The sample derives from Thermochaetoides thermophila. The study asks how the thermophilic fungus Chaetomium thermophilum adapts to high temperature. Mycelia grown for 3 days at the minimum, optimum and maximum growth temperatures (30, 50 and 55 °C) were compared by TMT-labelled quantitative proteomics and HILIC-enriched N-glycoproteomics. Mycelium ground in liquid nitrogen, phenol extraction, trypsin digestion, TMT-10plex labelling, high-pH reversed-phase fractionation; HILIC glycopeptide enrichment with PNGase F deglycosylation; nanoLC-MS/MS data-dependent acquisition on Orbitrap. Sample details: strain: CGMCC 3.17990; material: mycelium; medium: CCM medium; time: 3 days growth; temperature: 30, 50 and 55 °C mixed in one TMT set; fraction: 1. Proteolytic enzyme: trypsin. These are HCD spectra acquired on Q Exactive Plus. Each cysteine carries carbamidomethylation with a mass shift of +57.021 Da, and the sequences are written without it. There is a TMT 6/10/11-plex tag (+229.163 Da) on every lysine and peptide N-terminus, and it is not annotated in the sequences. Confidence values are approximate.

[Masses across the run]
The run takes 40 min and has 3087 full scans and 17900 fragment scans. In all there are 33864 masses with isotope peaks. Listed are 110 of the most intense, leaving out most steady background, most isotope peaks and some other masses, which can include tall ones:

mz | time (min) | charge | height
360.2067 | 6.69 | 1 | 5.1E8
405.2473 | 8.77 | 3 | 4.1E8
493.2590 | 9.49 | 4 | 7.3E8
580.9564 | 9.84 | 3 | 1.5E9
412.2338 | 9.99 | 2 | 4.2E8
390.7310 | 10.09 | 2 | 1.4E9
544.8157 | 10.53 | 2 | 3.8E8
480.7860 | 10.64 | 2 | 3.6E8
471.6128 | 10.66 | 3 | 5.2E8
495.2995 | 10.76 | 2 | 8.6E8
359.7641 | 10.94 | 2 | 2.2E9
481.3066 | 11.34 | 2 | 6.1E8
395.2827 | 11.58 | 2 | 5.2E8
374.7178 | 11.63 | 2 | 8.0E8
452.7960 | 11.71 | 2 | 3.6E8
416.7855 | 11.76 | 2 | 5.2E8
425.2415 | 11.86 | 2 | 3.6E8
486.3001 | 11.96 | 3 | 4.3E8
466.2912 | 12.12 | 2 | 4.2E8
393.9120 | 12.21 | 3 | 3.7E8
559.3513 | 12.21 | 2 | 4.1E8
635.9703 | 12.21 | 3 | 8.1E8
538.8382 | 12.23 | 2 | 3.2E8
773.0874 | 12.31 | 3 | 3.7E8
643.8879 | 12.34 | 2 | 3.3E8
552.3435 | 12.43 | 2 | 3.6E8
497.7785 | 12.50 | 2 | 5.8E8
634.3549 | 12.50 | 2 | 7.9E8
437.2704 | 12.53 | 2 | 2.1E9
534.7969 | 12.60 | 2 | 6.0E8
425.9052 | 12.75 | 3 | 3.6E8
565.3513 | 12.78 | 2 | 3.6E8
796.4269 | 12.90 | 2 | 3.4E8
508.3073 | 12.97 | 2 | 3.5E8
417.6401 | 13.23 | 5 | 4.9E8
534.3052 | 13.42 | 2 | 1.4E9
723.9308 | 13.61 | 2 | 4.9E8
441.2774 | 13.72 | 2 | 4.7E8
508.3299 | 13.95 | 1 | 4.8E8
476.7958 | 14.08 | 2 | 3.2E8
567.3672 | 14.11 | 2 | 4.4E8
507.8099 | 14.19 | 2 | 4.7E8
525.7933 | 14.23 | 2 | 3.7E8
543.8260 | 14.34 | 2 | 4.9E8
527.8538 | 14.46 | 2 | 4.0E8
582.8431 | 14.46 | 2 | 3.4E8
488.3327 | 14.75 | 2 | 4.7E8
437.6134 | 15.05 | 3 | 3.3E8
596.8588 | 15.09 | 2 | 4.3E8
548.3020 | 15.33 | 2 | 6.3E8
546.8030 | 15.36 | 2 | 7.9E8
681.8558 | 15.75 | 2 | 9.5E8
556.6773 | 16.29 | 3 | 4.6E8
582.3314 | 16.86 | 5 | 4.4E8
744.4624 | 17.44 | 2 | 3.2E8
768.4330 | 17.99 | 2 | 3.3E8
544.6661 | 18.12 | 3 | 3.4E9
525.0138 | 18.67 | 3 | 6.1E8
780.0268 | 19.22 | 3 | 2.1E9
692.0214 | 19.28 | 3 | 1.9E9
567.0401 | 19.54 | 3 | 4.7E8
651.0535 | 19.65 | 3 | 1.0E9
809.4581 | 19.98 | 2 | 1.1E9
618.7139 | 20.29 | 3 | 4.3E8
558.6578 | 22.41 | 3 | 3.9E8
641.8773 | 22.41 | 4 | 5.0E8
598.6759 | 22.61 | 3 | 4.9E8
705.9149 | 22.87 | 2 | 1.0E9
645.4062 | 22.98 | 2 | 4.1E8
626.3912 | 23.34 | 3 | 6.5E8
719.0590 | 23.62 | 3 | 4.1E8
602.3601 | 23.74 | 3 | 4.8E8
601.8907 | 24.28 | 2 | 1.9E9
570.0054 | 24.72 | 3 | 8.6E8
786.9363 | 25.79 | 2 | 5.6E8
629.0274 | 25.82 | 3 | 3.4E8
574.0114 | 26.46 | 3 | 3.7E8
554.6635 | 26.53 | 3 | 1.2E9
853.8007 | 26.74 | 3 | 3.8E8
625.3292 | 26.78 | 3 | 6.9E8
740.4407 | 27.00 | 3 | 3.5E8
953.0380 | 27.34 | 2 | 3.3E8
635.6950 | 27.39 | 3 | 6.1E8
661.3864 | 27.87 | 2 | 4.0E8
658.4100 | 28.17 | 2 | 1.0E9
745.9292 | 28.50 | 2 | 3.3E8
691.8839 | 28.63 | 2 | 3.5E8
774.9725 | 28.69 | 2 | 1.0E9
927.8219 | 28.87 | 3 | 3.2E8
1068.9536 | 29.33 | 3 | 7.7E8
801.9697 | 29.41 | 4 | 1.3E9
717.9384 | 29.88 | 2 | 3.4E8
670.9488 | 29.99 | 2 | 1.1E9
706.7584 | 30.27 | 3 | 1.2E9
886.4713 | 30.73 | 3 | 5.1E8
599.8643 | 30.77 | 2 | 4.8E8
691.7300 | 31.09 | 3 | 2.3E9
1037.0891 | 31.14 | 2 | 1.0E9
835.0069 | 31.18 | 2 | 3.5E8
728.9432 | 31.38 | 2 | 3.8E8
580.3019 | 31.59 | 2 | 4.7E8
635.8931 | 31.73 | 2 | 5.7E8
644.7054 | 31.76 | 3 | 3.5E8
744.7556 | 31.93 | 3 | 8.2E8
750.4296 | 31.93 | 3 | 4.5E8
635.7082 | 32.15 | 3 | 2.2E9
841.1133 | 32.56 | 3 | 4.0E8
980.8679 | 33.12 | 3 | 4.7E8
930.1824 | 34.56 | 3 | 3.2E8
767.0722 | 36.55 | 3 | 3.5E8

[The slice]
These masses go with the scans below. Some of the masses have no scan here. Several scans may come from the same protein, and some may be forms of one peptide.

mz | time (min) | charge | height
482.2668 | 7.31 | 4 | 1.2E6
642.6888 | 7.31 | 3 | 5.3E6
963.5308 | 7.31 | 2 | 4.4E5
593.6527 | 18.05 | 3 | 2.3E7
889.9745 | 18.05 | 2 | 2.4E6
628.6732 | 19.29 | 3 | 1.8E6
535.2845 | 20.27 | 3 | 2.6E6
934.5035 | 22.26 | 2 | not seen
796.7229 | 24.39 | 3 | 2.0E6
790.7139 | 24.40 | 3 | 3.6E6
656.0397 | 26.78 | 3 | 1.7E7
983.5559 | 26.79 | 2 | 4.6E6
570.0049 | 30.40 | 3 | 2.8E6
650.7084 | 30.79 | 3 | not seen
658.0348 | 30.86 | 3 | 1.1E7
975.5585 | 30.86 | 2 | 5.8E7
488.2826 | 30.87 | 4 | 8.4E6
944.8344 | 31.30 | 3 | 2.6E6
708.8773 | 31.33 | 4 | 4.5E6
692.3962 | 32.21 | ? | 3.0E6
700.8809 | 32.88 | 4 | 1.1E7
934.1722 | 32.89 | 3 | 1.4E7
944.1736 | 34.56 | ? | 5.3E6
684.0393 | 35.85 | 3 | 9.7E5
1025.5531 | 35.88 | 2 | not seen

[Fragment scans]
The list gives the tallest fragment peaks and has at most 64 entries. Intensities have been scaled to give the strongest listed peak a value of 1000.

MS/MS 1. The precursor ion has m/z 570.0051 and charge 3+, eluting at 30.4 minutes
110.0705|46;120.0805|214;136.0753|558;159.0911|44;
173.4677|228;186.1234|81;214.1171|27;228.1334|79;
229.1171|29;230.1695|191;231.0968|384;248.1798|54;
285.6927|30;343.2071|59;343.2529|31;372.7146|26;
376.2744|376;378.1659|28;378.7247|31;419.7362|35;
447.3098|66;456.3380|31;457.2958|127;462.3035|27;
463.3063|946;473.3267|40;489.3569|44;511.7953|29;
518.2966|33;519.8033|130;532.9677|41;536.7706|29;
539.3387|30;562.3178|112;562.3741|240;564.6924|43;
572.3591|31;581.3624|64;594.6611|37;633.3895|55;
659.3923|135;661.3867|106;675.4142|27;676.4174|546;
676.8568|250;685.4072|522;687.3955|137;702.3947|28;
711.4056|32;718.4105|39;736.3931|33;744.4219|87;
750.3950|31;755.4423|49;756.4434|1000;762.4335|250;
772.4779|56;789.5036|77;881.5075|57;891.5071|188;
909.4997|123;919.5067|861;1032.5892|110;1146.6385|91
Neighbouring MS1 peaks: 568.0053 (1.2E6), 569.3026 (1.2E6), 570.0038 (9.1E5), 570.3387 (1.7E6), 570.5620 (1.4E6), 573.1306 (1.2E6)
Suggested sequence: NILDAYINVSK (98%)
Peak assignments:
y1	376.2744
y2	463.3063
y3	562.3741
y4	676.4174
y5	789.5036
b2	457.2958
b4	685.4072
b5	756.4434
b6	919.5067
b7	1032.5892
b8	1146.6385
y4-17	659.3923
y5-17	772.4779
a6	891.5071
internal-NV-28	186.1234
internal-NV	214.1171
internal-IN	228.1334
internal-LD	229.1171
imm. Y	136.0753
whole tag	230.1695

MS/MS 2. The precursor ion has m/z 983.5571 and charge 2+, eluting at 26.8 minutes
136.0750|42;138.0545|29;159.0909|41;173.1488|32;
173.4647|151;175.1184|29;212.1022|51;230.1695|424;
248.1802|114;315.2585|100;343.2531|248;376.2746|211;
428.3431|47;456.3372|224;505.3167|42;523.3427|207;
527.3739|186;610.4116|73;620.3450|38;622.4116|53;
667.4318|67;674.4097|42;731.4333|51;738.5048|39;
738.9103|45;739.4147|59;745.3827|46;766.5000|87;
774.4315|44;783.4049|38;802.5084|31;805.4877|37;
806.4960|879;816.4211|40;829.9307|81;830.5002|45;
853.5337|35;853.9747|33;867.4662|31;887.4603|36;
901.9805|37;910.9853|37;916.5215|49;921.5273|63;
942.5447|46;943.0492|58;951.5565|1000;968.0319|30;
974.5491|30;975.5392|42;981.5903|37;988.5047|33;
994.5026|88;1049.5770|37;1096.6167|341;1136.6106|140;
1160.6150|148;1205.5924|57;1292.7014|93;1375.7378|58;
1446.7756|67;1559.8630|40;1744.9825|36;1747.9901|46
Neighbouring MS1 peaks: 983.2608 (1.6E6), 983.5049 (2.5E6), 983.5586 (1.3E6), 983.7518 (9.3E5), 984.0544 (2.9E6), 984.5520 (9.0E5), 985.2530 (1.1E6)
Suggested sequence: LLAM[Oxidation]GVSQDPSVFK (99%)
Peak assignments:
y1	376.2746
y2	523.3427
y3	622.4116
y5	806.4960
y6	921.5273
y7	1049.5770
y8	1136.6106
y10	1292.7014
b1	343.2531
b2	456.3372
b3	527.3739
b4	674.4097
b5	731.4333
b6	830.5002
b9	1160.6150
y11-64	1375.7378
y12-64	1446.7756
y13-64	1559.8630
b4-64	610.4116
b5-64	667.4318
b6-64	766.5000
b7-64	853.5337
b8-64	981.5903
b9-64	1096.6167
a1	315.2585
a2	428.3431
a6	802.5084
precursor-64^2	951.5565
precursor-18^2	974.5491
whole tag	230.1695

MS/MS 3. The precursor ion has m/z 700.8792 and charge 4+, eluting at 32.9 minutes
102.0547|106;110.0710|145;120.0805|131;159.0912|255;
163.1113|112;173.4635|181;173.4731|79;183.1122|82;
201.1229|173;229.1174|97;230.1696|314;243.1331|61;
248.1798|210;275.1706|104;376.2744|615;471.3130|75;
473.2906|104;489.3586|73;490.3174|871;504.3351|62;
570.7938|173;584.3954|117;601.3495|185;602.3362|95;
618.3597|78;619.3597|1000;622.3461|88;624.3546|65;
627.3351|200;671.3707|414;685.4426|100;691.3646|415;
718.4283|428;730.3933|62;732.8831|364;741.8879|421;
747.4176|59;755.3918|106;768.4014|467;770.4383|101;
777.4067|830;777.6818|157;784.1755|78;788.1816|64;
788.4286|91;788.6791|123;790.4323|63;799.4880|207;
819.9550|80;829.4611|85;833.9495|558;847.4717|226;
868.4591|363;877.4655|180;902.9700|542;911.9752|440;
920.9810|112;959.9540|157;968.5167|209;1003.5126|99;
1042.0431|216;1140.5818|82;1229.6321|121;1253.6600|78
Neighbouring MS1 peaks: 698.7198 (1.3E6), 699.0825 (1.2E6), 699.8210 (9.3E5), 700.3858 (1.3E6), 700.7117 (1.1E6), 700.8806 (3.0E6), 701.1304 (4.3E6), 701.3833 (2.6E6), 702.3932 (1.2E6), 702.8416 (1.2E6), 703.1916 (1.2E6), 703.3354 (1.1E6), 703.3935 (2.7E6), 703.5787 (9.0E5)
Suggested sequence: LVNWCTHLQTALSSLEVENK (99%)
Peak assignments:
y1	376.2744
y2	490.3174
y3	619.3597
y4	718.4283
y5	847.4717
y9^2	624.3546
y19^2	1229.6321
b6	1003.5126
b7	1140.5818
b7^2	570.7938
b8	1253.6600
b8^2	627.3351
b9^2	691.3646
b10^2	741.8879
b11^2	777.4067
b12^2	833.9495
b13^2	877.4655
b14^2	920.9810
b16^2	1042.0431
y2-17	473.2906
y3-18	601.3495
y3-17	602.3362
y5-18	829.4611
b10-18^2	732.8831
b11-18^2	768.4014
b13-18^2	868.4591
b14-18^2	911.9752
b15-18^2	968.5167
internal-LS-18	183.1122
internal-LS	201.1229
internal-EV	229.1174
internal-LE	243.1331
imm. E	102.0547
imm. H	110.0710
imm. W	159.0912
whole tag	230.1696

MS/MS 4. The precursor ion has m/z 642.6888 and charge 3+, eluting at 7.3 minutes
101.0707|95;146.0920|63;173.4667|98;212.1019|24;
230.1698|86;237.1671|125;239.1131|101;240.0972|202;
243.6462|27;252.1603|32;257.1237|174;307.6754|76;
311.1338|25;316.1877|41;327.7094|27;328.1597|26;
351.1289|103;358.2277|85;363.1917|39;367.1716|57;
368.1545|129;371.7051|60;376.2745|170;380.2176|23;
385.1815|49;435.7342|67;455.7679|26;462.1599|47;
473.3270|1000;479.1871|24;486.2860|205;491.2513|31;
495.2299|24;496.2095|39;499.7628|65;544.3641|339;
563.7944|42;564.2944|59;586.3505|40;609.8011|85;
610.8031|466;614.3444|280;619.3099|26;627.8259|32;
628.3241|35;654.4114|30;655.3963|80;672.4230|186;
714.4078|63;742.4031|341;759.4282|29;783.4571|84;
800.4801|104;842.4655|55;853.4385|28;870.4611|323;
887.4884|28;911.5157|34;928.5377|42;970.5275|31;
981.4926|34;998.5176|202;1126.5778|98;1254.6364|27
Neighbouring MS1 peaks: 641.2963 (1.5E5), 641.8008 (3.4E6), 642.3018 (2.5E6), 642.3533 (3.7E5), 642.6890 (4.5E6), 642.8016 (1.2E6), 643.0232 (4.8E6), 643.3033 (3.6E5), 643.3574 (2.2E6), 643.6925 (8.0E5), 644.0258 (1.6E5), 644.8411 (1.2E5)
Suggested sequence: QQQQQQQQQAPK (99%)
Peak assignments:
y1	376.2745
y2	473.3270
y2^2	237.1671
y3	544.3641
y4	672.4230
y5	800.4801
y6	928.5377
b1	358.2277
b2	486.2860
b3	614.3444
b4	742.4031
b5	870.4611
b6	998.5176
b7	1126.5778
b8	1254.6364
y4-18	654.4114
y4-17	655.3963
y5-17	783.4571
y6-17	911.5157
b5-17	853.4385
b6-17	981.4926
a3	586.3505
a4	714.4078
a5	842.4655
a6	970.5275
internal-QQ	257.1237
internal-QQA	328.1597
internal-QQQ	385.1815
imm. Q	101.0707
whole tag	230.1698

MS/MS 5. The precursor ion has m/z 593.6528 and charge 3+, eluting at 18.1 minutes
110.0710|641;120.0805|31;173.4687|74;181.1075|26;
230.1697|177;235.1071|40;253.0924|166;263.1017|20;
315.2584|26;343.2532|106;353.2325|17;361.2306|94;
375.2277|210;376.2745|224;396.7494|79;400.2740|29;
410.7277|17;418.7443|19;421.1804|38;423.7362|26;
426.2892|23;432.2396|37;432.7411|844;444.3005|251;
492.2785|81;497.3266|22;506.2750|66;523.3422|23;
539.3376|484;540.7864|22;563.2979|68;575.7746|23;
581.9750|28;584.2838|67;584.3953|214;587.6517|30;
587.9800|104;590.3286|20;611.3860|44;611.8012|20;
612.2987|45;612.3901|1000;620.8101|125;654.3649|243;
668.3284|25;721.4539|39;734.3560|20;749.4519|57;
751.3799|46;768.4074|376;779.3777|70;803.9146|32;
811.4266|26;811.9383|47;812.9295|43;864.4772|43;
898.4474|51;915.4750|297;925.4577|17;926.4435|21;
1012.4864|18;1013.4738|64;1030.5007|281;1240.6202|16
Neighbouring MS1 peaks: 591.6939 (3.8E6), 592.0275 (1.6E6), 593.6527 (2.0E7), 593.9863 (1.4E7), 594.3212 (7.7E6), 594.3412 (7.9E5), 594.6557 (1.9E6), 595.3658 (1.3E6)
Suggested sequence: LTPAHDFNDYK (99%)
Peak assignments:
y1	376.2745
y2	539.3376
y3	654.3649
y4	768.4074
y5	915.4750
y6	1030.5007
y7^2	584.2838
y9^2	668.3284
b1	343.2532
b2	444.3005
b4	612.3901
b5	749.4519
b5^2	375.2277
b6	864.4772
b6^2	432.7411
b7^2	506.2750
b8^2	563.2979
b9	1240.6202
b9^2	620.8101
y4-17	751.3799
y5-17	898.4474
y6-18	1012.4864
y6-17	1013.4738
y7-17^2	575.7746
b2-18	426.2892
b3-18	523.3422
b6-18^2	423.7362
b9-18^2	611.8012
b9-17^2	612.2987
a1	315.2584
a4	584.3953
a5	721.4539
precursor-18^3	587.6517
precursor-17^3	587.9800
internal-DF-28	235.1071
internal-HD	253.0924
internal-DF	263.1017
internal-PAHD	421.1804
imm. H	110.0710
imm. F	120.0805
whole tag	230.1697

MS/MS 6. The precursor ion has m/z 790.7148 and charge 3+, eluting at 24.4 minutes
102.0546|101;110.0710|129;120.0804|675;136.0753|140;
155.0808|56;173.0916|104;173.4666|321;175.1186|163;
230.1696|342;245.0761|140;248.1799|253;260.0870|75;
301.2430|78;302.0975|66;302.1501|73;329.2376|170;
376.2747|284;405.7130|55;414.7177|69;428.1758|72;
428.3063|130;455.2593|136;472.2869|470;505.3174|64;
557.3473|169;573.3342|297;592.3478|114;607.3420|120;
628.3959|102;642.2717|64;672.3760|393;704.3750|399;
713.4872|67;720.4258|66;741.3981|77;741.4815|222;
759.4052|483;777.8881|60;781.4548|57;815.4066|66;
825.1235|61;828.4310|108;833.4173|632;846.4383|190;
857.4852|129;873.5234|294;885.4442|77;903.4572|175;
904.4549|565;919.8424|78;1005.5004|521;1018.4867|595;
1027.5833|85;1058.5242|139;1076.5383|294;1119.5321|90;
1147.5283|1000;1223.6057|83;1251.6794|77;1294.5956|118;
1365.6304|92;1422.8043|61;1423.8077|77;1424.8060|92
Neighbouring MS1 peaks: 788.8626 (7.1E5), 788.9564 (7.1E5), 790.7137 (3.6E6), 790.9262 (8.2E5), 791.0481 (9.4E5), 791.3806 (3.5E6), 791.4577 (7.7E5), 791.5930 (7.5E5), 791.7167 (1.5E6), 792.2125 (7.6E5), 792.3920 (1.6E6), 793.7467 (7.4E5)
Suggested sequence: VVEDSSGDEFATAEMTPSIR (99%)
Peak assignments:
y1	175.1186
y4	472.2869
y5	573.3342
y6	704.3750
y7	833.4173
y8	904.4549
y9	1005.5004
y10	1076.5383
y11	1223.6057
b1	329.2376
b2	428.3063
b3	557.3473
b4	672.3760
b5	759.4052
b6	846.4383
b7	903.4572
b8	1018.4867
b9	1147.5283
b10	1294.5956
b11	1365.6304
y4-17	455.2593
y7-18	815.4066
y10-18	1058.5242
b5-18	741.3981
b6-18	828.4310
b7-18	885.4442
a1	301.2430
a9	1119.5321
internal-AT-18	155.0808
internal-AT	173.0916
internal-ED	245.0761
internal-SGD	260.0870
internal-GDE	302.0975
imm. E	102.0546
imm. F	120.0804
whole tag	230.1696

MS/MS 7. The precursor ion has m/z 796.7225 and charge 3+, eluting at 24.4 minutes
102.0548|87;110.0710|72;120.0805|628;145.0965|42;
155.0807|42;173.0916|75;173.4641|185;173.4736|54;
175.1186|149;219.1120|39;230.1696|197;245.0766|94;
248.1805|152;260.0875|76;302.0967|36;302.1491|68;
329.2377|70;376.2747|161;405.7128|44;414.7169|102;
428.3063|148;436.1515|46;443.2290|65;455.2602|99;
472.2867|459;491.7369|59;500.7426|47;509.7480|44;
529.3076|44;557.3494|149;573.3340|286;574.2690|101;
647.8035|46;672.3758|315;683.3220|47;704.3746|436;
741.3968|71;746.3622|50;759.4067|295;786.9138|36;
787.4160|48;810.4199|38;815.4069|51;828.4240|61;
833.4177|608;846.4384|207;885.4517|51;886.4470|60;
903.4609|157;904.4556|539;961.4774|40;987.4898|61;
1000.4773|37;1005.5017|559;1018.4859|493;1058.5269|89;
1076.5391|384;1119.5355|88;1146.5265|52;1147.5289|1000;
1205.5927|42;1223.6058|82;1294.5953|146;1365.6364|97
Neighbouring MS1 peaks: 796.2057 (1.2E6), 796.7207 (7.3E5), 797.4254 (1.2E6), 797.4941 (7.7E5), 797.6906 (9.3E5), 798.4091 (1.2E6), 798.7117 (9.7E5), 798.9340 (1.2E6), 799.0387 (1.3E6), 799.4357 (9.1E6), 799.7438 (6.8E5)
Suggested sequence: VVEDSSGDEFATAEM[Oxidation]TPSIR selected as M+2 (90%)
Peak assignments:
y1	175.1186
y4	472.2867
y5	573.3340
b1	329.2377
b2	428.3063
b3	557.3494
b4	672.3758
b5	759.4067
b6	846.4384
b7	903.4609
b8	1018.4859
b9	1147.5289
b10	1294.5953
b11	1365.6364
y4-17	455.2602
b5-18	741.3968
b6-18	828.4240
b7-18	885.4517
b8-18	1000.4773
a9	1119.5355
internal-AT-28	145.0965
internal-AT-18	155.0807
internal-AT	173.0916
internal-FA	219.1120
internal-ED	245.0766
internal-SGD	260.0875
internal-GDE	302.0967
imm. E	102.0548
imm. F	120.0805
whole tag	230.1696
b7-18 M+1	886.4470

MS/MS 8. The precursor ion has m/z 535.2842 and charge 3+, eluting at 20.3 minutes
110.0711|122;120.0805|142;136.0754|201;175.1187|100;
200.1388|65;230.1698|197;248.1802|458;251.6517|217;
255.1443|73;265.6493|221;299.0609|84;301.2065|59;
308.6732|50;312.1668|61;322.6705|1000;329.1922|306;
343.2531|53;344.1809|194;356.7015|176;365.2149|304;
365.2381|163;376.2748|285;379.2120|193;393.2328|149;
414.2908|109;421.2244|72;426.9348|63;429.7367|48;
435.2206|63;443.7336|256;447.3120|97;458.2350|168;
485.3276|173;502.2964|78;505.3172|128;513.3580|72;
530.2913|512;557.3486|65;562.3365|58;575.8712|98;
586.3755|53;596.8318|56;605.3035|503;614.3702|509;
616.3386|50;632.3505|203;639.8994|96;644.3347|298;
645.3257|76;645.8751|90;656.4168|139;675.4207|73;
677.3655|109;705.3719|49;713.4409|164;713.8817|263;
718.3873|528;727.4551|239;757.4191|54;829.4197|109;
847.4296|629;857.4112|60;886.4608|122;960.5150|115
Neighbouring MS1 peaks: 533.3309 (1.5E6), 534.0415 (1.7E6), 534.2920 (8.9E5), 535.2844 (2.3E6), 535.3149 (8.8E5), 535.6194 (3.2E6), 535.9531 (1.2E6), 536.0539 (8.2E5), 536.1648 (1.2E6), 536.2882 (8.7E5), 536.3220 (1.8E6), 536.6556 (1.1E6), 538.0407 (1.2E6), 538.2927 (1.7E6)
Suggested sequence: YHNIQ[Deamidated]IFEGPR (99%)
Peak assignments:
y1	175.1187
y3	329.1922
y4	458.2350
y5	605.3035
y6	718.3873
y7	847.4296
y8	960.5150
b1	393.2328
b2	530.2913
b2^2	265.6493
b3	644.3347
b3^2	322.6705
b4	757.4191
b4^2	379.2120
b5	886.4608
b5^2	443.7336
y2-17	255.1443
y3-17	312.1668
y7-18	829.4197
b5-17^2	435.2206
a1	365.2381
a2	502.2964
a3	616.3386
imm. H	110.0711
imm. F	120.0805
imm. Y	136.0754
whole tag	230.1698

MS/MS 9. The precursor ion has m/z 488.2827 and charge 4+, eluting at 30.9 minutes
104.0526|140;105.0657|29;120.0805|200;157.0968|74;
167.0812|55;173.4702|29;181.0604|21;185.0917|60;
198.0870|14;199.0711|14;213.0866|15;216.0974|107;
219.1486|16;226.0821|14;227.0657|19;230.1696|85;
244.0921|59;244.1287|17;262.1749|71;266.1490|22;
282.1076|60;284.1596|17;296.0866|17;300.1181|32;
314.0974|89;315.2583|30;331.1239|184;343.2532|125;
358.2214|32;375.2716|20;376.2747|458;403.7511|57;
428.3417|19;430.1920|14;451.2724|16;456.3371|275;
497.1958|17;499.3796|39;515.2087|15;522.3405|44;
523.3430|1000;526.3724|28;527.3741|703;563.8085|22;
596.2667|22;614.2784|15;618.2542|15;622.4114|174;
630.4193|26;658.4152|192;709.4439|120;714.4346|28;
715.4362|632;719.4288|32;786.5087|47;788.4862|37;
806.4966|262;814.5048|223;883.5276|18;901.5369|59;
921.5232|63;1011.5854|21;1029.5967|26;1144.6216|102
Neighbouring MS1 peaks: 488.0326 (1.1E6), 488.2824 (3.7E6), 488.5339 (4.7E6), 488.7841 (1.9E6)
Relative to scan 2, the neutral mass is about 16.00 Da lighter. The peaks in common include scan 2's b1, b2, b3, y1, y2, y3, y5 and y6. Moved by the same mass: scan 2's b4 to 658.4152, b5 to 715.4362, b6 to 814.5048, b9 to 1144.6216.
Suggested sequence: LLAMGVSQDPSVFK (99%)
Peak assignments:
y1	376.2747
y2	523.3430
y2^2	262.1749
y3	622.4114
y4	709.4439
y5	806.4966
y5^2	403.7511
y6	921.5232
b1	343.2532
b2	456.3371
b3	527.3741
b4	658.4152
b5	715.4362
b6	814.5048
b7	901.5369
b8	1029.5967
b9	1144.6216
y5-18	788.4862
b7-18	883.5276
b8-18	1011.5854
a1	315.2583
a2	428.3417
a3	499.3796
a4	630.4193
a6	786.5087
internal-GV	157.0968
internal-PS-18	167.0812
internal-PS	185.0917
internal-SQ-18	198.0870
internal-DP	213.0866
internal-SQ	216.0974
internal-QD	244.0921
internal-GVS	244.1287
internal-PSV-18	266.1490
internal-DPS-18	282.1076
internal-PSV	284.1596
internal-DPS	300.1181
internal-SQD	331.1239
internal-VSQD	430.1920
imm. M	104.0526
imm. F	120.0805
whole tag	230.1696

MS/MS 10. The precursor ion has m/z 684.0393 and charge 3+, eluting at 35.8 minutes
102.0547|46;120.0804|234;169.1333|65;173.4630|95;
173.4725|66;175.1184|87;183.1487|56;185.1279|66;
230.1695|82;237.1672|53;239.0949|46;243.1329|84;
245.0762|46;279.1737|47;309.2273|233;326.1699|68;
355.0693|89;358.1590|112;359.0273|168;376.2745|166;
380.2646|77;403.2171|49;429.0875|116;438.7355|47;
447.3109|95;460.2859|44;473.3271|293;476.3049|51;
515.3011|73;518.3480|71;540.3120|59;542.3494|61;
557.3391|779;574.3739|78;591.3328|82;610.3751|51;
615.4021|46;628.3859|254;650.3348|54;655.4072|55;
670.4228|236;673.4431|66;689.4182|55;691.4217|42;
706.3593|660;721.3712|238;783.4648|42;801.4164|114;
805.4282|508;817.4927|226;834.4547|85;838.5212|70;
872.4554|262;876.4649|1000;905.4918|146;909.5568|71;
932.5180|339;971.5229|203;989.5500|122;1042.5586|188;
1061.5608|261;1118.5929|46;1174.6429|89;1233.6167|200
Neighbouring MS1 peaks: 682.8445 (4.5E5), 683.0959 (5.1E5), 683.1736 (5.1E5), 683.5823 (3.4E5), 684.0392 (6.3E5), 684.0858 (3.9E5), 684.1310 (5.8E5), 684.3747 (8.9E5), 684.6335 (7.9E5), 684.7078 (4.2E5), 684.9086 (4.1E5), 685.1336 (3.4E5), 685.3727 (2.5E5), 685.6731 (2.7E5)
Suggested sequence: FVDDVALEDFLPTLAR (99%)
Peak assignments:
y1	175.1184
y4	460.2859
y5	557.3391
y5^2	279.1737
y6	670.4228
y7	817.4927
y8	932.5180
y9	1061.5608
y10	1174.6429
b2	476.3049
b3	591.3328
b4	706.3593
b5	805.4282
b6	876.4649
b7	989.5500
b8	1118.5929
b9	1233.6167
y5-17	540.3120
internal-AL	185.1279
internal-LE	243.1329
internal-ED	245.0762
internal-LED	358.1590
imm. E	102.0547
imm. F	120.0804
whole tag	230.1695

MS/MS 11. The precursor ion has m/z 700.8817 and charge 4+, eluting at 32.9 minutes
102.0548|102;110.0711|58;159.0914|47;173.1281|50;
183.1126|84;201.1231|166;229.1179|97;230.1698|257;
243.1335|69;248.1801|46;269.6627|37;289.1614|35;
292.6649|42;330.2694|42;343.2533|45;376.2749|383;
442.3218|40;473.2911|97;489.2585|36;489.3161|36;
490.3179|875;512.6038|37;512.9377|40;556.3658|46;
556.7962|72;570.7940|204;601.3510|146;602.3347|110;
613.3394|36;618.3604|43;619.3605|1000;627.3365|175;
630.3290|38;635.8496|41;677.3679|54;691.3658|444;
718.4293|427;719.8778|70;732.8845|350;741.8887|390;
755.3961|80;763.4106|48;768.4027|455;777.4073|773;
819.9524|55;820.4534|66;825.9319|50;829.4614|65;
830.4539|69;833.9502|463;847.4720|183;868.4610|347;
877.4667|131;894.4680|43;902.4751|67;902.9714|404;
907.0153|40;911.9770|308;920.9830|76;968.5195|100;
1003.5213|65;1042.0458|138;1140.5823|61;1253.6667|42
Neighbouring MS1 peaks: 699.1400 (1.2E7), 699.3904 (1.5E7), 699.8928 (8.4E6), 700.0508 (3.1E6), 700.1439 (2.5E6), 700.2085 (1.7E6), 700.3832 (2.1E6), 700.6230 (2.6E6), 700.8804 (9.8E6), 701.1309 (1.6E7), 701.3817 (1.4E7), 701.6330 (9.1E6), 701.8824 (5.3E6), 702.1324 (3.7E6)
Same precursor as scan 3 and at about the same time. Shared peaks include scan 3's b13^2, b14^2, b16^2, y1, y2, y3, y4 and y5.
Suggested sequence: LVNWCTHLQTALSSLEVENK (99%)
Peak assignments:
y1	376.2749
y2	490.3179
y3	619.3605
y4	718.4293
y5	847.4720
b1	343.2533
b2	442.3218
b3	556.3658
b5	902.4751
b6	1003.5213
b7	1140.5823
b7^2	570.7940
b8	1253.6667
b8^2	627.3365
b9^2	691.3658
b10^2	741.8887
b11^2	777.4073
b12^2	833.9502
b13^2	877.4667
b14^2	920.9830
b16^2	1042.0458
y2-17	473.2911
y3-18	601.3510
y3-17	602.3347
y5-18	829.4614
b10-18^2	732.8845
b11-18^2	768.4027
b13-18^2	868.4610
b14-18^2	911.9770
b15-18^2	968.5195
internal-LS-28	173.1281
internal-LS-18	183.1126
internal-LS	201.1231
internal-EV	229.1179
internal-LE	243.1335
imm. E	102.0548
imm. H	110.0711
imm. W	159.0914
whole tag	230.1698

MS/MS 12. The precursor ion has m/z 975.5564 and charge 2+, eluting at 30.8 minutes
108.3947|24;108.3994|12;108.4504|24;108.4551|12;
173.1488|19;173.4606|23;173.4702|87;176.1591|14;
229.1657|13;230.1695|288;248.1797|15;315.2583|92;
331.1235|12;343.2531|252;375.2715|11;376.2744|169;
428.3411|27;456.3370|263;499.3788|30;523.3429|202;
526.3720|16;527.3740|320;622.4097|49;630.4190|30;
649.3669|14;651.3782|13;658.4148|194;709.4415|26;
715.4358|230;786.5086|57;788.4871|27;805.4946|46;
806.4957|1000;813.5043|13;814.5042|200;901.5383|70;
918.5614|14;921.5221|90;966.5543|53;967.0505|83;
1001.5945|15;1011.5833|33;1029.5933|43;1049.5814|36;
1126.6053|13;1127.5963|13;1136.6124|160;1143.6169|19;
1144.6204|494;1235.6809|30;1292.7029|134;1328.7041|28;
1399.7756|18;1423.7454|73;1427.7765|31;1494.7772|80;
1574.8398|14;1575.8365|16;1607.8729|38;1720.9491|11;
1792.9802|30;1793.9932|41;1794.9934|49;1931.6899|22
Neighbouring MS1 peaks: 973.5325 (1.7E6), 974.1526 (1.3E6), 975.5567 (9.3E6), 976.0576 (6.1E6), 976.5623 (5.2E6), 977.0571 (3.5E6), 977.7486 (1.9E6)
The same neutral mass as scan 9, in a different charge state and at about the same time. The peaks in common include that scan's b8, b9, y1, y2, y3, y4, y5 and y6.
Suggested sequence: LLAMGVSQDPSVFK (99%)
Peak assignments:
y1	376.2744
y2	523.3429
y3	622.4097
y4	709.4415
y5	806.4957
y6	921.5221
y7	1049.5814
y8	1136.6124
y9	1235.6809
y10	1292.7029
y11	1423.7454
y12	1494.7772
y13	1607.8729
b1	343.2531
b2	456.3370
b3	527.3740
b4	658.4148
b5	715.4358
b6	814.5042
b7	901.5383
b8	1029.5933
b9	1144.6204
b11	1328.7041
b12	1427.7765
b13	1574.8398
y5-18	788.4871
b8-18	1011.5833
b9-18	1126.6053
b9-17	1127.5963
a1	315.2583
a2	428.3411
a3	499.3788
a4	630.4190
a6	786.5086
a8	1001.5945
a12	1399.7756
precursor-18^2	966.5543
precursor-17^2	967.0505
internal-SQD	331.1235
whole tag	230.1695
b13 M+1	1575.8365

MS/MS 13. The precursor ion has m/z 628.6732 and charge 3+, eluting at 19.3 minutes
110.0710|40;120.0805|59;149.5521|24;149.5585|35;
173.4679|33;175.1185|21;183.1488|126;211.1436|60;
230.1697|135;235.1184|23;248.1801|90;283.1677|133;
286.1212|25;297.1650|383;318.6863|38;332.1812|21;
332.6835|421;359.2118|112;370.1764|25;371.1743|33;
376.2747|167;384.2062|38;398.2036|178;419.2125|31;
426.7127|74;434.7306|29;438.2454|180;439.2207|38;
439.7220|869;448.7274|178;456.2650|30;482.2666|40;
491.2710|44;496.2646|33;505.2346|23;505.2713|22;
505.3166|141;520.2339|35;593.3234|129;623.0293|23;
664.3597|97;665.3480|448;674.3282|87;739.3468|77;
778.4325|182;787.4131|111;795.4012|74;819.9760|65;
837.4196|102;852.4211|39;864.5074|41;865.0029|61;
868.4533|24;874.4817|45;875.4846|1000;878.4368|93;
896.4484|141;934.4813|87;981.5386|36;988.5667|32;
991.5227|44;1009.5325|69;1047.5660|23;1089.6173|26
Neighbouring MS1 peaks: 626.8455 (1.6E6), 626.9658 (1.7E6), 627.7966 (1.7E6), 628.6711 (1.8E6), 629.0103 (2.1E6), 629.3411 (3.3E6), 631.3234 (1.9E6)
Suggested sequence: EPHAMTIPLCEK (99%)
Peak assignments:
y1	376.2747
y2	505.3166
y3	665.3480
y4	778.4325
y5	875.4846
y5^2	438.2454
y6	988.5667
y7	1089.6173
b1	359.2118
b2	456.2650
b3	593.3234
b3^2	297.1650
b4	664.3597
b4^2	332.6835
b5	795.4012
b5^2	398.2036
b6	896.4484
b6^2	448.7274
b7	1009.5325
b7^2	505.2713
b6-18	878.4368
b6-18^2	439.7220
b7-18	991.5227
b7-18^2	496.2646
a6	868.4533
a7	981.5386
internal-IP-28	183.1488
internal-IP	211.1436
internal-PH	235.1184
internal-PLC	371.1743
imm. H	110.0710
whole tag	230.1697

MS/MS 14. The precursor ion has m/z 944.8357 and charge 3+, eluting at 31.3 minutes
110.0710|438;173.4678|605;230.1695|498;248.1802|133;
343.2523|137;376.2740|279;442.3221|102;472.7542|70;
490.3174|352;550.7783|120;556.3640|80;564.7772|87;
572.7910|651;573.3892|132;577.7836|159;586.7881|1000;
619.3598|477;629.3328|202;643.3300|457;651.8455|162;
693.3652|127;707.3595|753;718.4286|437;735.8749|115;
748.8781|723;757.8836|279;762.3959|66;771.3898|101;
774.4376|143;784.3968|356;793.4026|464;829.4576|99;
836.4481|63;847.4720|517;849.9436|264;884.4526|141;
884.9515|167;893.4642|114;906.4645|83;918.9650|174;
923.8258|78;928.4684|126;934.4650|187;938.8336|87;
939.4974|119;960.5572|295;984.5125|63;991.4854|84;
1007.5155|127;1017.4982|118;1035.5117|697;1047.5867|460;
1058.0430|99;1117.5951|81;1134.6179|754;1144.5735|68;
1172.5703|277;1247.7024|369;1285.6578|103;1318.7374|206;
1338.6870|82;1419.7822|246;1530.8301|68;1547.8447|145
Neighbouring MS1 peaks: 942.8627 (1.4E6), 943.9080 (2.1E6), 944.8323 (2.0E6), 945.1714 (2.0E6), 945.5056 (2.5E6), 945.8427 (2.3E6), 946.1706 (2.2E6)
Relative to scan 11, the neutral mass is about 31.99 Da heavier. Recurring here: scan 11's b1, b2, b3, y1, y2, y3, y4 and y5. Shifted by that mass, divided by the ion's charge: that scan's b5 to 934.4650, b6 to 1035.5117, b7 to 1172.5703, b7^2 to 586.7881, b8 to 1285.6578.
Suggested sequence: LVNW[Dioxidation]CTHLQTALSSLEVENK (90%)
Peak assignments:
y1	376.2740
y2	490.3174
y3	619.3598
y4	718.4286
y5	847.4720
y6	960.5572
y7	1047.5867
y8	1134.6179
y9	1247.7024
y10	1318.7374
y11	1419.7822
y12	1547.8447
b1	343.2523
b2	442.3221
b3	556.3640
b4	774.4376
b5	934.4650
b6	1035.5117
b7	1172.5703
b7^2	586.7881
b8	1285.6578
b8^2	643.3300
b9^2	707.3595
b10^2	757.8836
b11^2	793.4026
b12^2	849.9436
b13^2	893.4642
b16^2	1058.0430
y5-18	829.4576
y8-17	1117.5951
y12-17	1530.8301
b6-18	1017.4982
b7-18^2	577.7836
b10-18^2	748.8781
b11-18^2	784.3968
b13-18^2	884.4526
b13-17^2	884.9515
b14-17^2	928.4684
b15-18^2	984.5125
a5	906.4645
a6	1007.5155
a7	1144.5735
precursor-18^3	938.8336
imm. H	110.0710
whole tag	230.1695

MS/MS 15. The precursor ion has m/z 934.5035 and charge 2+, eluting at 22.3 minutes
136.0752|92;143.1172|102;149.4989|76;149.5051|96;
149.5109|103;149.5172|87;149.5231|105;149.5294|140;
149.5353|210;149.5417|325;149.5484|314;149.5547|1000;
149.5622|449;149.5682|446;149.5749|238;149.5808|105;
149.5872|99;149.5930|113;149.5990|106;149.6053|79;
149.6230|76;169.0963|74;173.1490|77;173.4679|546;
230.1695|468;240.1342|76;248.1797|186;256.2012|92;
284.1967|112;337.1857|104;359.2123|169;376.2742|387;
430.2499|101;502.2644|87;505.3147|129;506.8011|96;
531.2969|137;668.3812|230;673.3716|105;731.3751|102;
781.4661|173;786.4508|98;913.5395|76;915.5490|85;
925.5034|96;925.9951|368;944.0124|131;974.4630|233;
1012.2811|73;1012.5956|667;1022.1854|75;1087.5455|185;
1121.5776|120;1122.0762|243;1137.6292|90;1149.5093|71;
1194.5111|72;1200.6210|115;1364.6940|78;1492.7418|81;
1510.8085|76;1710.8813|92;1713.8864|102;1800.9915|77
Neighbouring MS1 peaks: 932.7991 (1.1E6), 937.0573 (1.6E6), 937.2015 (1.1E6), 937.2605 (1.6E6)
Suggested sequence: EATAENELLYEK (99%)
Peak assignments:
y1	376.2742
y2	505.3147
y3	668.3812
y4	781.4661
y7	1137.6292
b1	359.2123
b2	430.2499
b3	531.2969
b5	731.3751
b7	974.4630
b8	1087.5455
b9	1200.6210
b11	1492.7418
precursor-18^2	925.5034
precursor-17^2	925.9951
imm. Y	136.0752
whole tag	230.1695

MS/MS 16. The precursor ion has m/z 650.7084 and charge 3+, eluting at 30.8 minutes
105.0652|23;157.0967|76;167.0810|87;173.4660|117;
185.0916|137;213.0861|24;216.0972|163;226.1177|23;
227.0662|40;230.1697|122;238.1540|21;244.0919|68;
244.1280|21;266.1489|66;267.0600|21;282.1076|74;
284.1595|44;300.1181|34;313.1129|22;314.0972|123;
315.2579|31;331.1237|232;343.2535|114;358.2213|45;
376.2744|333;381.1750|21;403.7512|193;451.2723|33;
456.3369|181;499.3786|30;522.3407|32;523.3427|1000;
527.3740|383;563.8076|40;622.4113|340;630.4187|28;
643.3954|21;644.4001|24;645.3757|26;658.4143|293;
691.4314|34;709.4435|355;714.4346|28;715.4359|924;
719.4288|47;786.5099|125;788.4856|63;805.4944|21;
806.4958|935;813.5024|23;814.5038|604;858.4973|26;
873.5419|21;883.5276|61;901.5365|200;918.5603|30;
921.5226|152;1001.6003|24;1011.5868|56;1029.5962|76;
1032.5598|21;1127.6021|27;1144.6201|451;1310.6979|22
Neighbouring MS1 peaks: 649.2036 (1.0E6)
Same neutral mass as scan 9, in a different charge state and at about the same time. Recurring here: scan 9's b9, y1, y2, y3, y4, y5, y5^2 and y6.
Suggested sequence: LLAMGVSQDPSVFK (99%)
Peak assignments:
y1	376.2744
y2	523.3427
y3	622.4113
y4	709.4435
y5	806.4958
y5^2	403.7512
y6	921.5226
b1	343.2535
b2	456.3369
b3	527.3740
b4	658.4143
b5	715.4359
b6	814.5038
b7	901.5365
b8	1029.5962
b9	1144.6201
y4-18	691.4314
y5-18	788.4856
y7-17	1032.5598
b7-18	883.5276
b8-18	1011.5868
b9-17	1127.6021
b11-18	1310.6979
a1	315.2579
a3	499.3786
a4	630.4187
a6	786.5099
a7	873.5419
a8	1001.6003
internal-GV	157.0967
internal-PS-18	167.0810
internal-PS	185.0916
internal-DP	213.0861
internal-SQ	216.0972
internal-GVS-18	226.1177
internal-QD	244.0919
internal-GVS	244.1280
internal-PSV-18	266.1489
internal-DPS-18	282.1076
internal-PSV	284.1595
internal-DPS	300.1181
internal-SQD-18	313.1129
internal-SQD	331.1237
whole tag	230.1697

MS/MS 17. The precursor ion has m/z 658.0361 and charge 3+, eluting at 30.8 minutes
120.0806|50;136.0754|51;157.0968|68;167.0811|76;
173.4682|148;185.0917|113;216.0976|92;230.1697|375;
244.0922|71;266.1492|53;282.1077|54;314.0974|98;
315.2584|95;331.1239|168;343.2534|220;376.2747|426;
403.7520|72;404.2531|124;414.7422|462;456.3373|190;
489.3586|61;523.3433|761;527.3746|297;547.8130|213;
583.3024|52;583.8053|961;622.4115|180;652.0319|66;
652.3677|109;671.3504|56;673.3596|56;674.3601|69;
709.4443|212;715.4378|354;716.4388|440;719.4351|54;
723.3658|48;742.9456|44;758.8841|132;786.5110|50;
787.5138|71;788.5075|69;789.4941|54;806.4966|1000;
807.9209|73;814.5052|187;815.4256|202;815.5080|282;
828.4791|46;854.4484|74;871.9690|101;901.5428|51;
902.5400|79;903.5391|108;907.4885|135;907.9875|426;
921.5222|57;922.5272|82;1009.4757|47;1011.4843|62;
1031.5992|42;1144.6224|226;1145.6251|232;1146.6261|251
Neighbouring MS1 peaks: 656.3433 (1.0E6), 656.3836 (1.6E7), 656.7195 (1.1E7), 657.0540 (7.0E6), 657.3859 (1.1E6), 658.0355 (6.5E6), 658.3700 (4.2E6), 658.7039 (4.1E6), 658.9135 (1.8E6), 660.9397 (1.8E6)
Relative to scan 16, the neutral mass is about 21.98 Da heavier. The peaks in common include that scan's b6, b7, y1, y2, y3, y4, y5 and y5^2.
Suggested sequence: LLAMGVSQDPSVFK plus a sodium ion in place of a proton (+21.982 Da), site not determined (90%)
Peak assignments:
y1	376.2747
y2	523.3433
y3	622.4115
y4	709.4443
y5	806.4966
y5^2	403.7520
y11^2	723.3658
y12^2	758.8841
y13^2	815.4256
b1	343.2534
b2	456.3373
b3	527.3746
b5	715.4378
b6	814.5052
b7	901.5428
a1	315.2584
a6	786.5110
precursor-18^3	652.0319
internal-GV	157.0968
internal-PS-18	167.0811
internal-PS	185.0917
internal-SQ	216.0976
imm. F	120.0806
whole tag	230.1697
precursor-18^3 M+1	652.3677

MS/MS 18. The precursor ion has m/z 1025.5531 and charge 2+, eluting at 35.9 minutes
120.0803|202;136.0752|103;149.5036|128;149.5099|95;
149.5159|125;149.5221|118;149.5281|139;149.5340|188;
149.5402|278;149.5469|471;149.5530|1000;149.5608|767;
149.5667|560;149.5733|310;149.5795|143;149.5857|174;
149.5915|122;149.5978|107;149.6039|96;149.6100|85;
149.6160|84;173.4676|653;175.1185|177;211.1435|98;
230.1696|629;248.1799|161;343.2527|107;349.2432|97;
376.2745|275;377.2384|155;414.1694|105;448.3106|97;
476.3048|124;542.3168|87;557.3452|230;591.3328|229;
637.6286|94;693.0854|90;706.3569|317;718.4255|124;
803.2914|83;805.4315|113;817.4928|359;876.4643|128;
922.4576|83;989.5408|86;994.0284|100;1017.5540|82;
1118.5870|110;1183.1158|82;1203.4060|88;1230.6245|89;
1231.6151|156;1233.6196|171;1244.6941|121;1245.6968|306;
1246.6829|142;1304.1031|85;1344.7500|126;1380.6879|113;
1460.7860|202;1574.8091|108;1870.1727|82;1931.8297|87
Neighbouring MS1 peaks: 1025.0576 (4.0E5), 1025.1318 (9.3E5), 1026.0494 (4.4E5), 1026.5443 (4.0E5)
Same neutral mass as scan 10, in a different charge state and at about the same time. Shared peaks include scan 10's b5, b6, b7, b8, b9, y1, y5 and y7.
Suggested sequence: FVDDVALEDFLPTLAR (99%)
Peak assignments:
y1	175.1185
y5	557.3452
y7	817.4928
y11	1245.6968
y12	1344.7500
y14	1574.8091
b1	377.2384
b2	476.3048
b3	591.3328
b4	706.3569
b5	805.4315
b6	876.4643
b7	989.5408
b8	1118.5870
b9	1233.6196
b10	1380.6879
a1	349.2432
a2	448.3106
imm. F	120.0803
whole tag	230.1696

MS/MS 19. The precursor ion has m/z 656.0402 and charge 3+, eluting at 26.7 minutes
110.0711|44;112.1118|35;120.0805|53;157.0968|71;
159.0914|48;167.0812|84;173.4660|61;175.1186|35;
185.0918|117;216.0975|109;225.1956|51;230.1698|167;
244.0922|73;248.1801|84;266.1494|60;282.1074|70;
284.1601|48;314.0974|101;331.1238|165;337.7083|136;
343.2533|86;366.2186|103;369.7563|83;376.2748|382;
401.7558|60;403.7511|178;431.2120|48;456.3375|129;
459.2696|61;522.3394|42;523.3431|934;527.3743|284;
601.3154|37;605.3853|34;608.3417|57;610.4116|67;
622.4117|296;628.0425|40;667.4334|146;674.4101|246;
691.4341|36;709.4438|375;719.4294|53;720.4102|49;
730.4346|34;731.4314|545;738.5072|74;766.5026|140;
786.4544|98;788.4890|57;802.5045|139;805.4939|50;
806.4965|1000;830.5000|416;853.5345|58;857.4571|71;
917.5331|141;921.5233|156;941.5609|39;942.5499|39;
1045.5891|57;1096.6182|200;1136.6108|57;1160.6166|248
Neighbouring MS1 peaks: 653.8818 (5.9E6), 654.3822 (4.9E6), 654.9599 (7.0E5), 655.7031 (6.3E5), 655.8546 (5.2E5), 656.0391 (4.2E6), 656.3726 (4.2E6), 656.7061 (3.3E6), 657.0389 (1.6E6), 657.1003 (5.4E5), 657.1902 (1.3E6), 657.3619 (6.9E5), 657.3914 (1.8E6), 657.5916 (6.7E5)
The same neutral mass as scan 2, in a different charge state and at about the same time. Recurring here: scan 2's b6, b9, y1, y2, y3, y5, y6 and y8.
Suggested sequence: LLAM[Oxidation]GVSQDPSVFK (99%)
Peak assignments:
y1	376.2748
y2	523.3431
y3	622.4117
y4	709.4438
y5	806.4965
y5^2	403.7511
y6	921.5233
y8	1136.6108
b1	343.2533
b2	456.3375
b3	527.3743
b4	674.4101
b5	731.4314
b6	830.5000
b7	917.5331
b8	1045.5891
b9	1160.6166
y3-17	605.3853
y4-18	691.4341
y5-18	788.4890
b4-64	610.4116
b5-64	667.4334
b6-64	766.5026
b7-64	853.5345
b9-64	1096.6182
a6	802.5045
internal-GV	157.0968
internal-PS-18	167.0812
internal-PS	185.0918
internal-SQ	216.0975
internal-QD	244.0922
internal-PSV-18	266.1494
internal-PSV	284.1601
internal-SQD	331.1238
imm. F	120.0805
whole tag	230.1698

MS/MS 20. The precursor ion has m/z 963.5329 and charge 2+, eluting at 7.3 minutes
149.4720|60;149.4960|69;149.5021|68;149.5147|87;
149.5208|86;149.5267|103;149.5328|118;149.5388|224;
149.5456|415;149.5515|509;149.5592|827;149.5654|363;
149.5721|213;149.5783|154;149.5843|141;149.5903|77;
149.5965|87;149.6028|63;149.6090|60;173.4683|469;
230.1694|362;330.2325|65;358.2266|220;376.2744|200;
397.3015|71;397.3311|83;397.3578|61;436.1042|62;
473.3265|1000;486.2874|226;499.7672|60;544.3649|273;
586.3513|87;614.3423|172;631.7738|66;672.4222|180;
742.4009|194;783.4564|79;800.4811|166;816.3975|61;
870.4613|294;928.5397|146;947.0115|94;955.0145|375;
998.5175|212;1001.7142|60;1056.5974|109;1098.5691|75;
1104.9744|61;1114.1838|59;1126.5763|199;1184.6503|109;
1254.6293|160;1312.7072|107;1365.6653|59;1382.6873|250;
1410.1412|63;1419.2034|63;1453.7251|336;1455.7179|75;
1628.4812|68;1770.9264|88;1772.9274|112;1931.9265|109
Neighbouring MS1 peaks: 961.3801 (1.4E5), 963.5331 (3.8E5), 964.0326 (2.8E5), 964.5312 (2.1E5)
Same neutral mass as scan 4, at another charge and at about the same time. The peaks in common include that scan's b7, b8, y1, y2, y3, y4, y5 and y6.
Suggested sequence: QQQQQQQQQAPK (99%)
Peak assignments:
y1	376.2744
y2	473.3265
y3	544.3649
y4	672.4222
y5	800.4811
y6	928.5397
y7	1056.5974
y8	1184.6503
y9	1312.7072
b1	358.2266
b2	486.2874
b3	614.3423
b4	742.4009
b5	870.4613
b6	998.5175
b7	1126.5763
b8	1254.6293
b9	1382.6873
b10	1453.7251
y5-17	783.4564
b9-17	1365.6653
a1	330.2325
a3	586.3513
precursor-17^2	955.0145
whole tag	230.1694

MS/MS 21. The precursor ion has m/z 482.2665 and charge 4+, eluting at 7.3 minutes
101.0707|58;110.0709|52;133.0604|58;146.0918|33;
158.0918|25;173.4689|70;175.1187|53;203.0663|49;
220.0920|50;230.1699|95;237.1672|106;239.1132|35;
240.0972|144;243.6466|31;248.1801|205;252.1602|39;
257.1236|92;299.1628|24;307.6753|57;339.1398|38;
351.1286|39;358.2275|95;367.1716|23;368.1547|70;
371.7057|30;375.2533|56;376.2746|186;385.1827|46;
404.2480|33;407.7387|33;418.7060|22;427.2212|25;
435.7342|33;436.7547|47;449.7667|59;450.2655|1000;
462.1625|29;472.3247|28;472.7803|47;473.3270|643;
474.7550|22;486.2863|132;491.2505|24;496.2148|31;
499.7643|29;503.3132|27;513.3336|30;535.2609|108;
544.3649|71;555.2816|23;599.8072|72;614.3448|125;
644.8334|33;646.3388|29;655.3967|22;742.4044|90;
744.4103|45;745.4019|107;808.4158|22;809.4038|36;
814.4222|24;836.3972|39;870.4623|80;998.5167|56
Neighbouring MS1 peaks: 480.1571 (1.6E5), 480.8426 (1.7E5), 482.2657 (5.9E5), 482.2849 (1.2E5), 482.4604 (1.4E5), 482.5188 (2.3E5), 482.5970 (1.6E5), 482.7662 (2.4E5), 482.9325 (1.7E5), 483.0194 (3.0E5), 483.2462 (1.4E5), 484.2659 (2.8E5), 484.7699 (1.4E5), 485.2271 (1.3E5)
Same neutral mass as scan 4, in a different charge state and at about the same time. Recurring here: scan 4's b3, b4, b5, b6, y1, y2, y2^2 and y3.
Suggested sequence: QQQQQQQQQAPK (99%)
Peak assignments:
y1	376.2746
y2	473.3270
y2^2	237.1672
y3	544.3649
b1	358.2275
b2	486.2863
b3	614.3448
b4	742.4044
b5	870.4623
b6	998.5167
y4-17	655.3967
internal-QQQ	385.1827
imm. Q	101.0707
whole tag	230.1699

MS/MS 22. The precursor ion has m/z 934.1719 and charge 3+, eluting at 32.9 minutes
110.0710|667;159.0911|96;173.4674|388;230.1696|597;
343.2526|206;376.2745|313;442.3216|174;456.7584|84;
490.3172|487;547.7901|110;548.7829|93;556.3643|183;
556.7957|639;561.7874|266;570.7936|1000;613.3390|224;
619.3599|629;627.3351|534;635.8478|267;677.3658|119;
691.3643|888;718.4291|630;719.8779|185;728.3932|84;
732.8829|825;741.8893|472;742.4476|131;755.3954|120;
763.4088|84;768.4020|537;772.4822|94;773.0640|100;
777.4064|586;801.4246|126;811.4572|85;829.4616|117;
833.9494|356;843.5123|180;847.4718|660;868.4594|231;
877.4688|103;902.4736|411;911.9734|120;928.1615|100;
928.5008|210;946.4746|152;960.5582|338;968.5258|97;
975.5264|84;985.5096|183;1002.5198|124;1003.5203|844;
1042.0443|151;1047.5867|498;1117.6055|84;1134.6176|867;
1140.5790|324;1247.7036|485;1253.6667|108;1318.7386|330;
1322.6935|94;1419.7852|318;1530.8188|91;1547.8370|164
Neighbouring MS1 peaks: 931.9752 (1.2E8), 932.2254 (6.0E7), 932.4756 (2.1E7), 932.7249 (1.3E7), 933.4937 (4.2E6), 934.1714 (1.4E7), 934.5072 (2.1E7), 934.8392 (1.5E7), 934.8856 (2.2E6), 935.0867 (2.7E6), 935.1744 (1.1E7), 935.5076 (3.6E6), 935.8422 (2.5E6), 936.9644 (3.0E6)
The same neutral mass as scan 11, in a different charge state and at about the same time. The peaks in common include that scan's b12^2, b13^2, b16^2, y1, y2, y3, y4 and y5.
Suggested sequence: LVNWCTHLQTALSSLEVENK (99%)
Peak assignments:
y1	376.2745
y2	490.3172
y3	619.3599
y4	718.4291
y5	847.4718
y6	960.5582
y7	1047.5867
y8	1134.6176
y9	1247.7036
y10	1318.7386
y11	1419.7852
y12	1547.8370
b1	343.2526
b2	442.3216
b3	556.3643
b4	742.4476
b5	902.4736
b6	1003.5203
b7	1140.5790
b7^2	570.7936
b8	1253.6667
b8^2	627.3351
b9^2	691.3643
b10^2	741.8893
b11^2	777.4064
b12^2	833.9494
b13^2	877.4688
b16^2	1042.0443
y5-18	829.4616
y12-17	1530.8188
b6-18	985.5096
b7-18^2	561.7874
b10-18^2	732.8829
b11-18^2	768.4020
b13-18^2	868.4594
b14-18^2	911.9734
b15-18^2	968.5258
a6	975.5264
precursor-18^3	928.1615
precursor-17^3	928.5008
imm. H	110.0710
imm. W	159.0911
whole tag	230.1696

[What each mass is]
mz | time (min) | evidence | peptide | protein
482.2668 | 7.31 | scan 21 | QQQQQQQQQAPK | Valine--tRNA ligase, mitochondrial (G0S102)
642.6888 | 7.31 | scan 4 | QQQQQQQQQAPK | Valine--tRNA ligase, mitochondrial (G0S102)
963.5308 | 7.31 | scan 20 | QQQQQQQQQAPK | Valine--tRNA ligase, mitochondrial (G0S102)
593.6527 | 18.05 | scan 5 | LTPAHDFNDYK | Valine--tRNA ligase, mitochondrial (G0S102)
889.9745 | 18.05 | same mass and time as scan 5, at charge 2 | LTPAHDFNDYK | Valine--tRNA ligase, mitochondrial (G0S102)
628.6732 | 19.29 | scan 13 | EPHAMTIPLCEK | Valine--tRNA ligase, mitochondrial (G0S102)
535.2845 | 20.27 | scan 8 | YHNIQ[Deamidated]IFEGPR | Septin-like protein (G0S572)
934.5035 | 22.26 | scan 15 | EATAENELLYEK | Putative rho guanyl-nucleotide exchange factor (G0S7M6)
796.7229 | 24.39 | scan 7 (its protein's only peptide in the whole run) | VVEDSSGDEFATAEM[Oxidation]TPSIR selected as M+2 | Calcium-transporting ATPase (G0SBD2) (rests on one peptide)
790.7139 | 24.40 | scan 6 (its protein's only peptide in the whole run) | VVEDSSGDEFATAEMTPSIR | Calcium-transporting ATPase (G0SBD2) (rests on one peptide)
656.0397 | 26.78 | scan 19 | LLAM[Oxidation]GVSQDPSVFK | Septin-like protein (G0S572)
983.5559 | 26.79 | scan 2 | LLAM[Oxidation]GVSQDPSVFK | Septin-like protein (G0S572)
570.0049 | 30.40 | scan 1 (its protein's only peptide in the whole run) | NILDAYINVSK | mevalonate kinase (G0SG90) (rests on one peptide)
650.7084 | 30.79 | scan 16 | LLAMGVSQDPSVFK | Septin-like protein (G0S572)
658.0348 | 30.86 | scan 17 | LLAMGVSQDPSVFK with a sodium ion in place of a proton (+21.982 Da); the site is not settled | Septin-like protein (G0S572)
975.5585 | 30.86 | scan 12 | LLAMGVSQDPSVFK | Septin-like protein (G0S572)
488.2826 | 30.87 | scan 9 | LLAMGVSQDPSVFK | Septin-like protein (G0S572)
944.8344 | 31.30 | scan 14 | LVNW[Dioxidation]CTHLQTALSSLEVENK | Valine--tRNA ligase, mitochondrial (G0S102)
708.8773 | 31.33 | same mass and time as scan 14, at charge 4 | LVNW[Dioxidation]CTHLQTALSSLEVENK | Valine--tRNA ligase, mitochondrial (G0S102)
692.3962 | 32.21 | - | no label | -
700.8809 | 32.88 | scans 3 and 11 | LVNWCTHLQTALSSLEVENK | Valine--tRNA ligase, mitochondrial (G0S102)
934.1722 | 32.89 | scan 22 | LVNWCTHLQTALSSLEVENK | Valine--tRNA ligase, mitochondrial (G0S102)
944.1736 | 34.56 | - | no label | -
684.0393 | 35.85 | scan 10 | FVDDVALEDFLPTLAR | Putative rho guanyl-nucleotide exchange factor (G0S7M6)
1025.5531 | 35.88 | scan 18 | FVDDVALEDFLPTLAR | Putative rho guanyl-nucleotide exchange factor (G0S7M6)

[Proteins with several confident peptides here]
- Scans 2, 8, 9, 12, 16, 17 and 19: 2 peptides of Septin-like protein (CTHT_0032480, G0S572, Chaetomium thermophilum). These scans cover residues 376-386 and 476-489 of its 580 residues.
- Scans 3, 4, 5, 11, 13, 14, 20, 21 and 22: 4 peptides of Valine--tRNA ligase, mitochondrial (CTHT_0011860, G0S102, Chaetomium thermophilum). These scans cover residues 47-58, 244-263, 360-370 and 423-434 of its 1037 residues.
- Scans 10, 15 and 18: 2 peptides of Putative rho guanyl-nucleotide exchange factor (CTHT_0036870, G0S7M6, Chaetomium thermophilum). These scans cover residues 737-752 and 1433-1444 of its 1508 residues.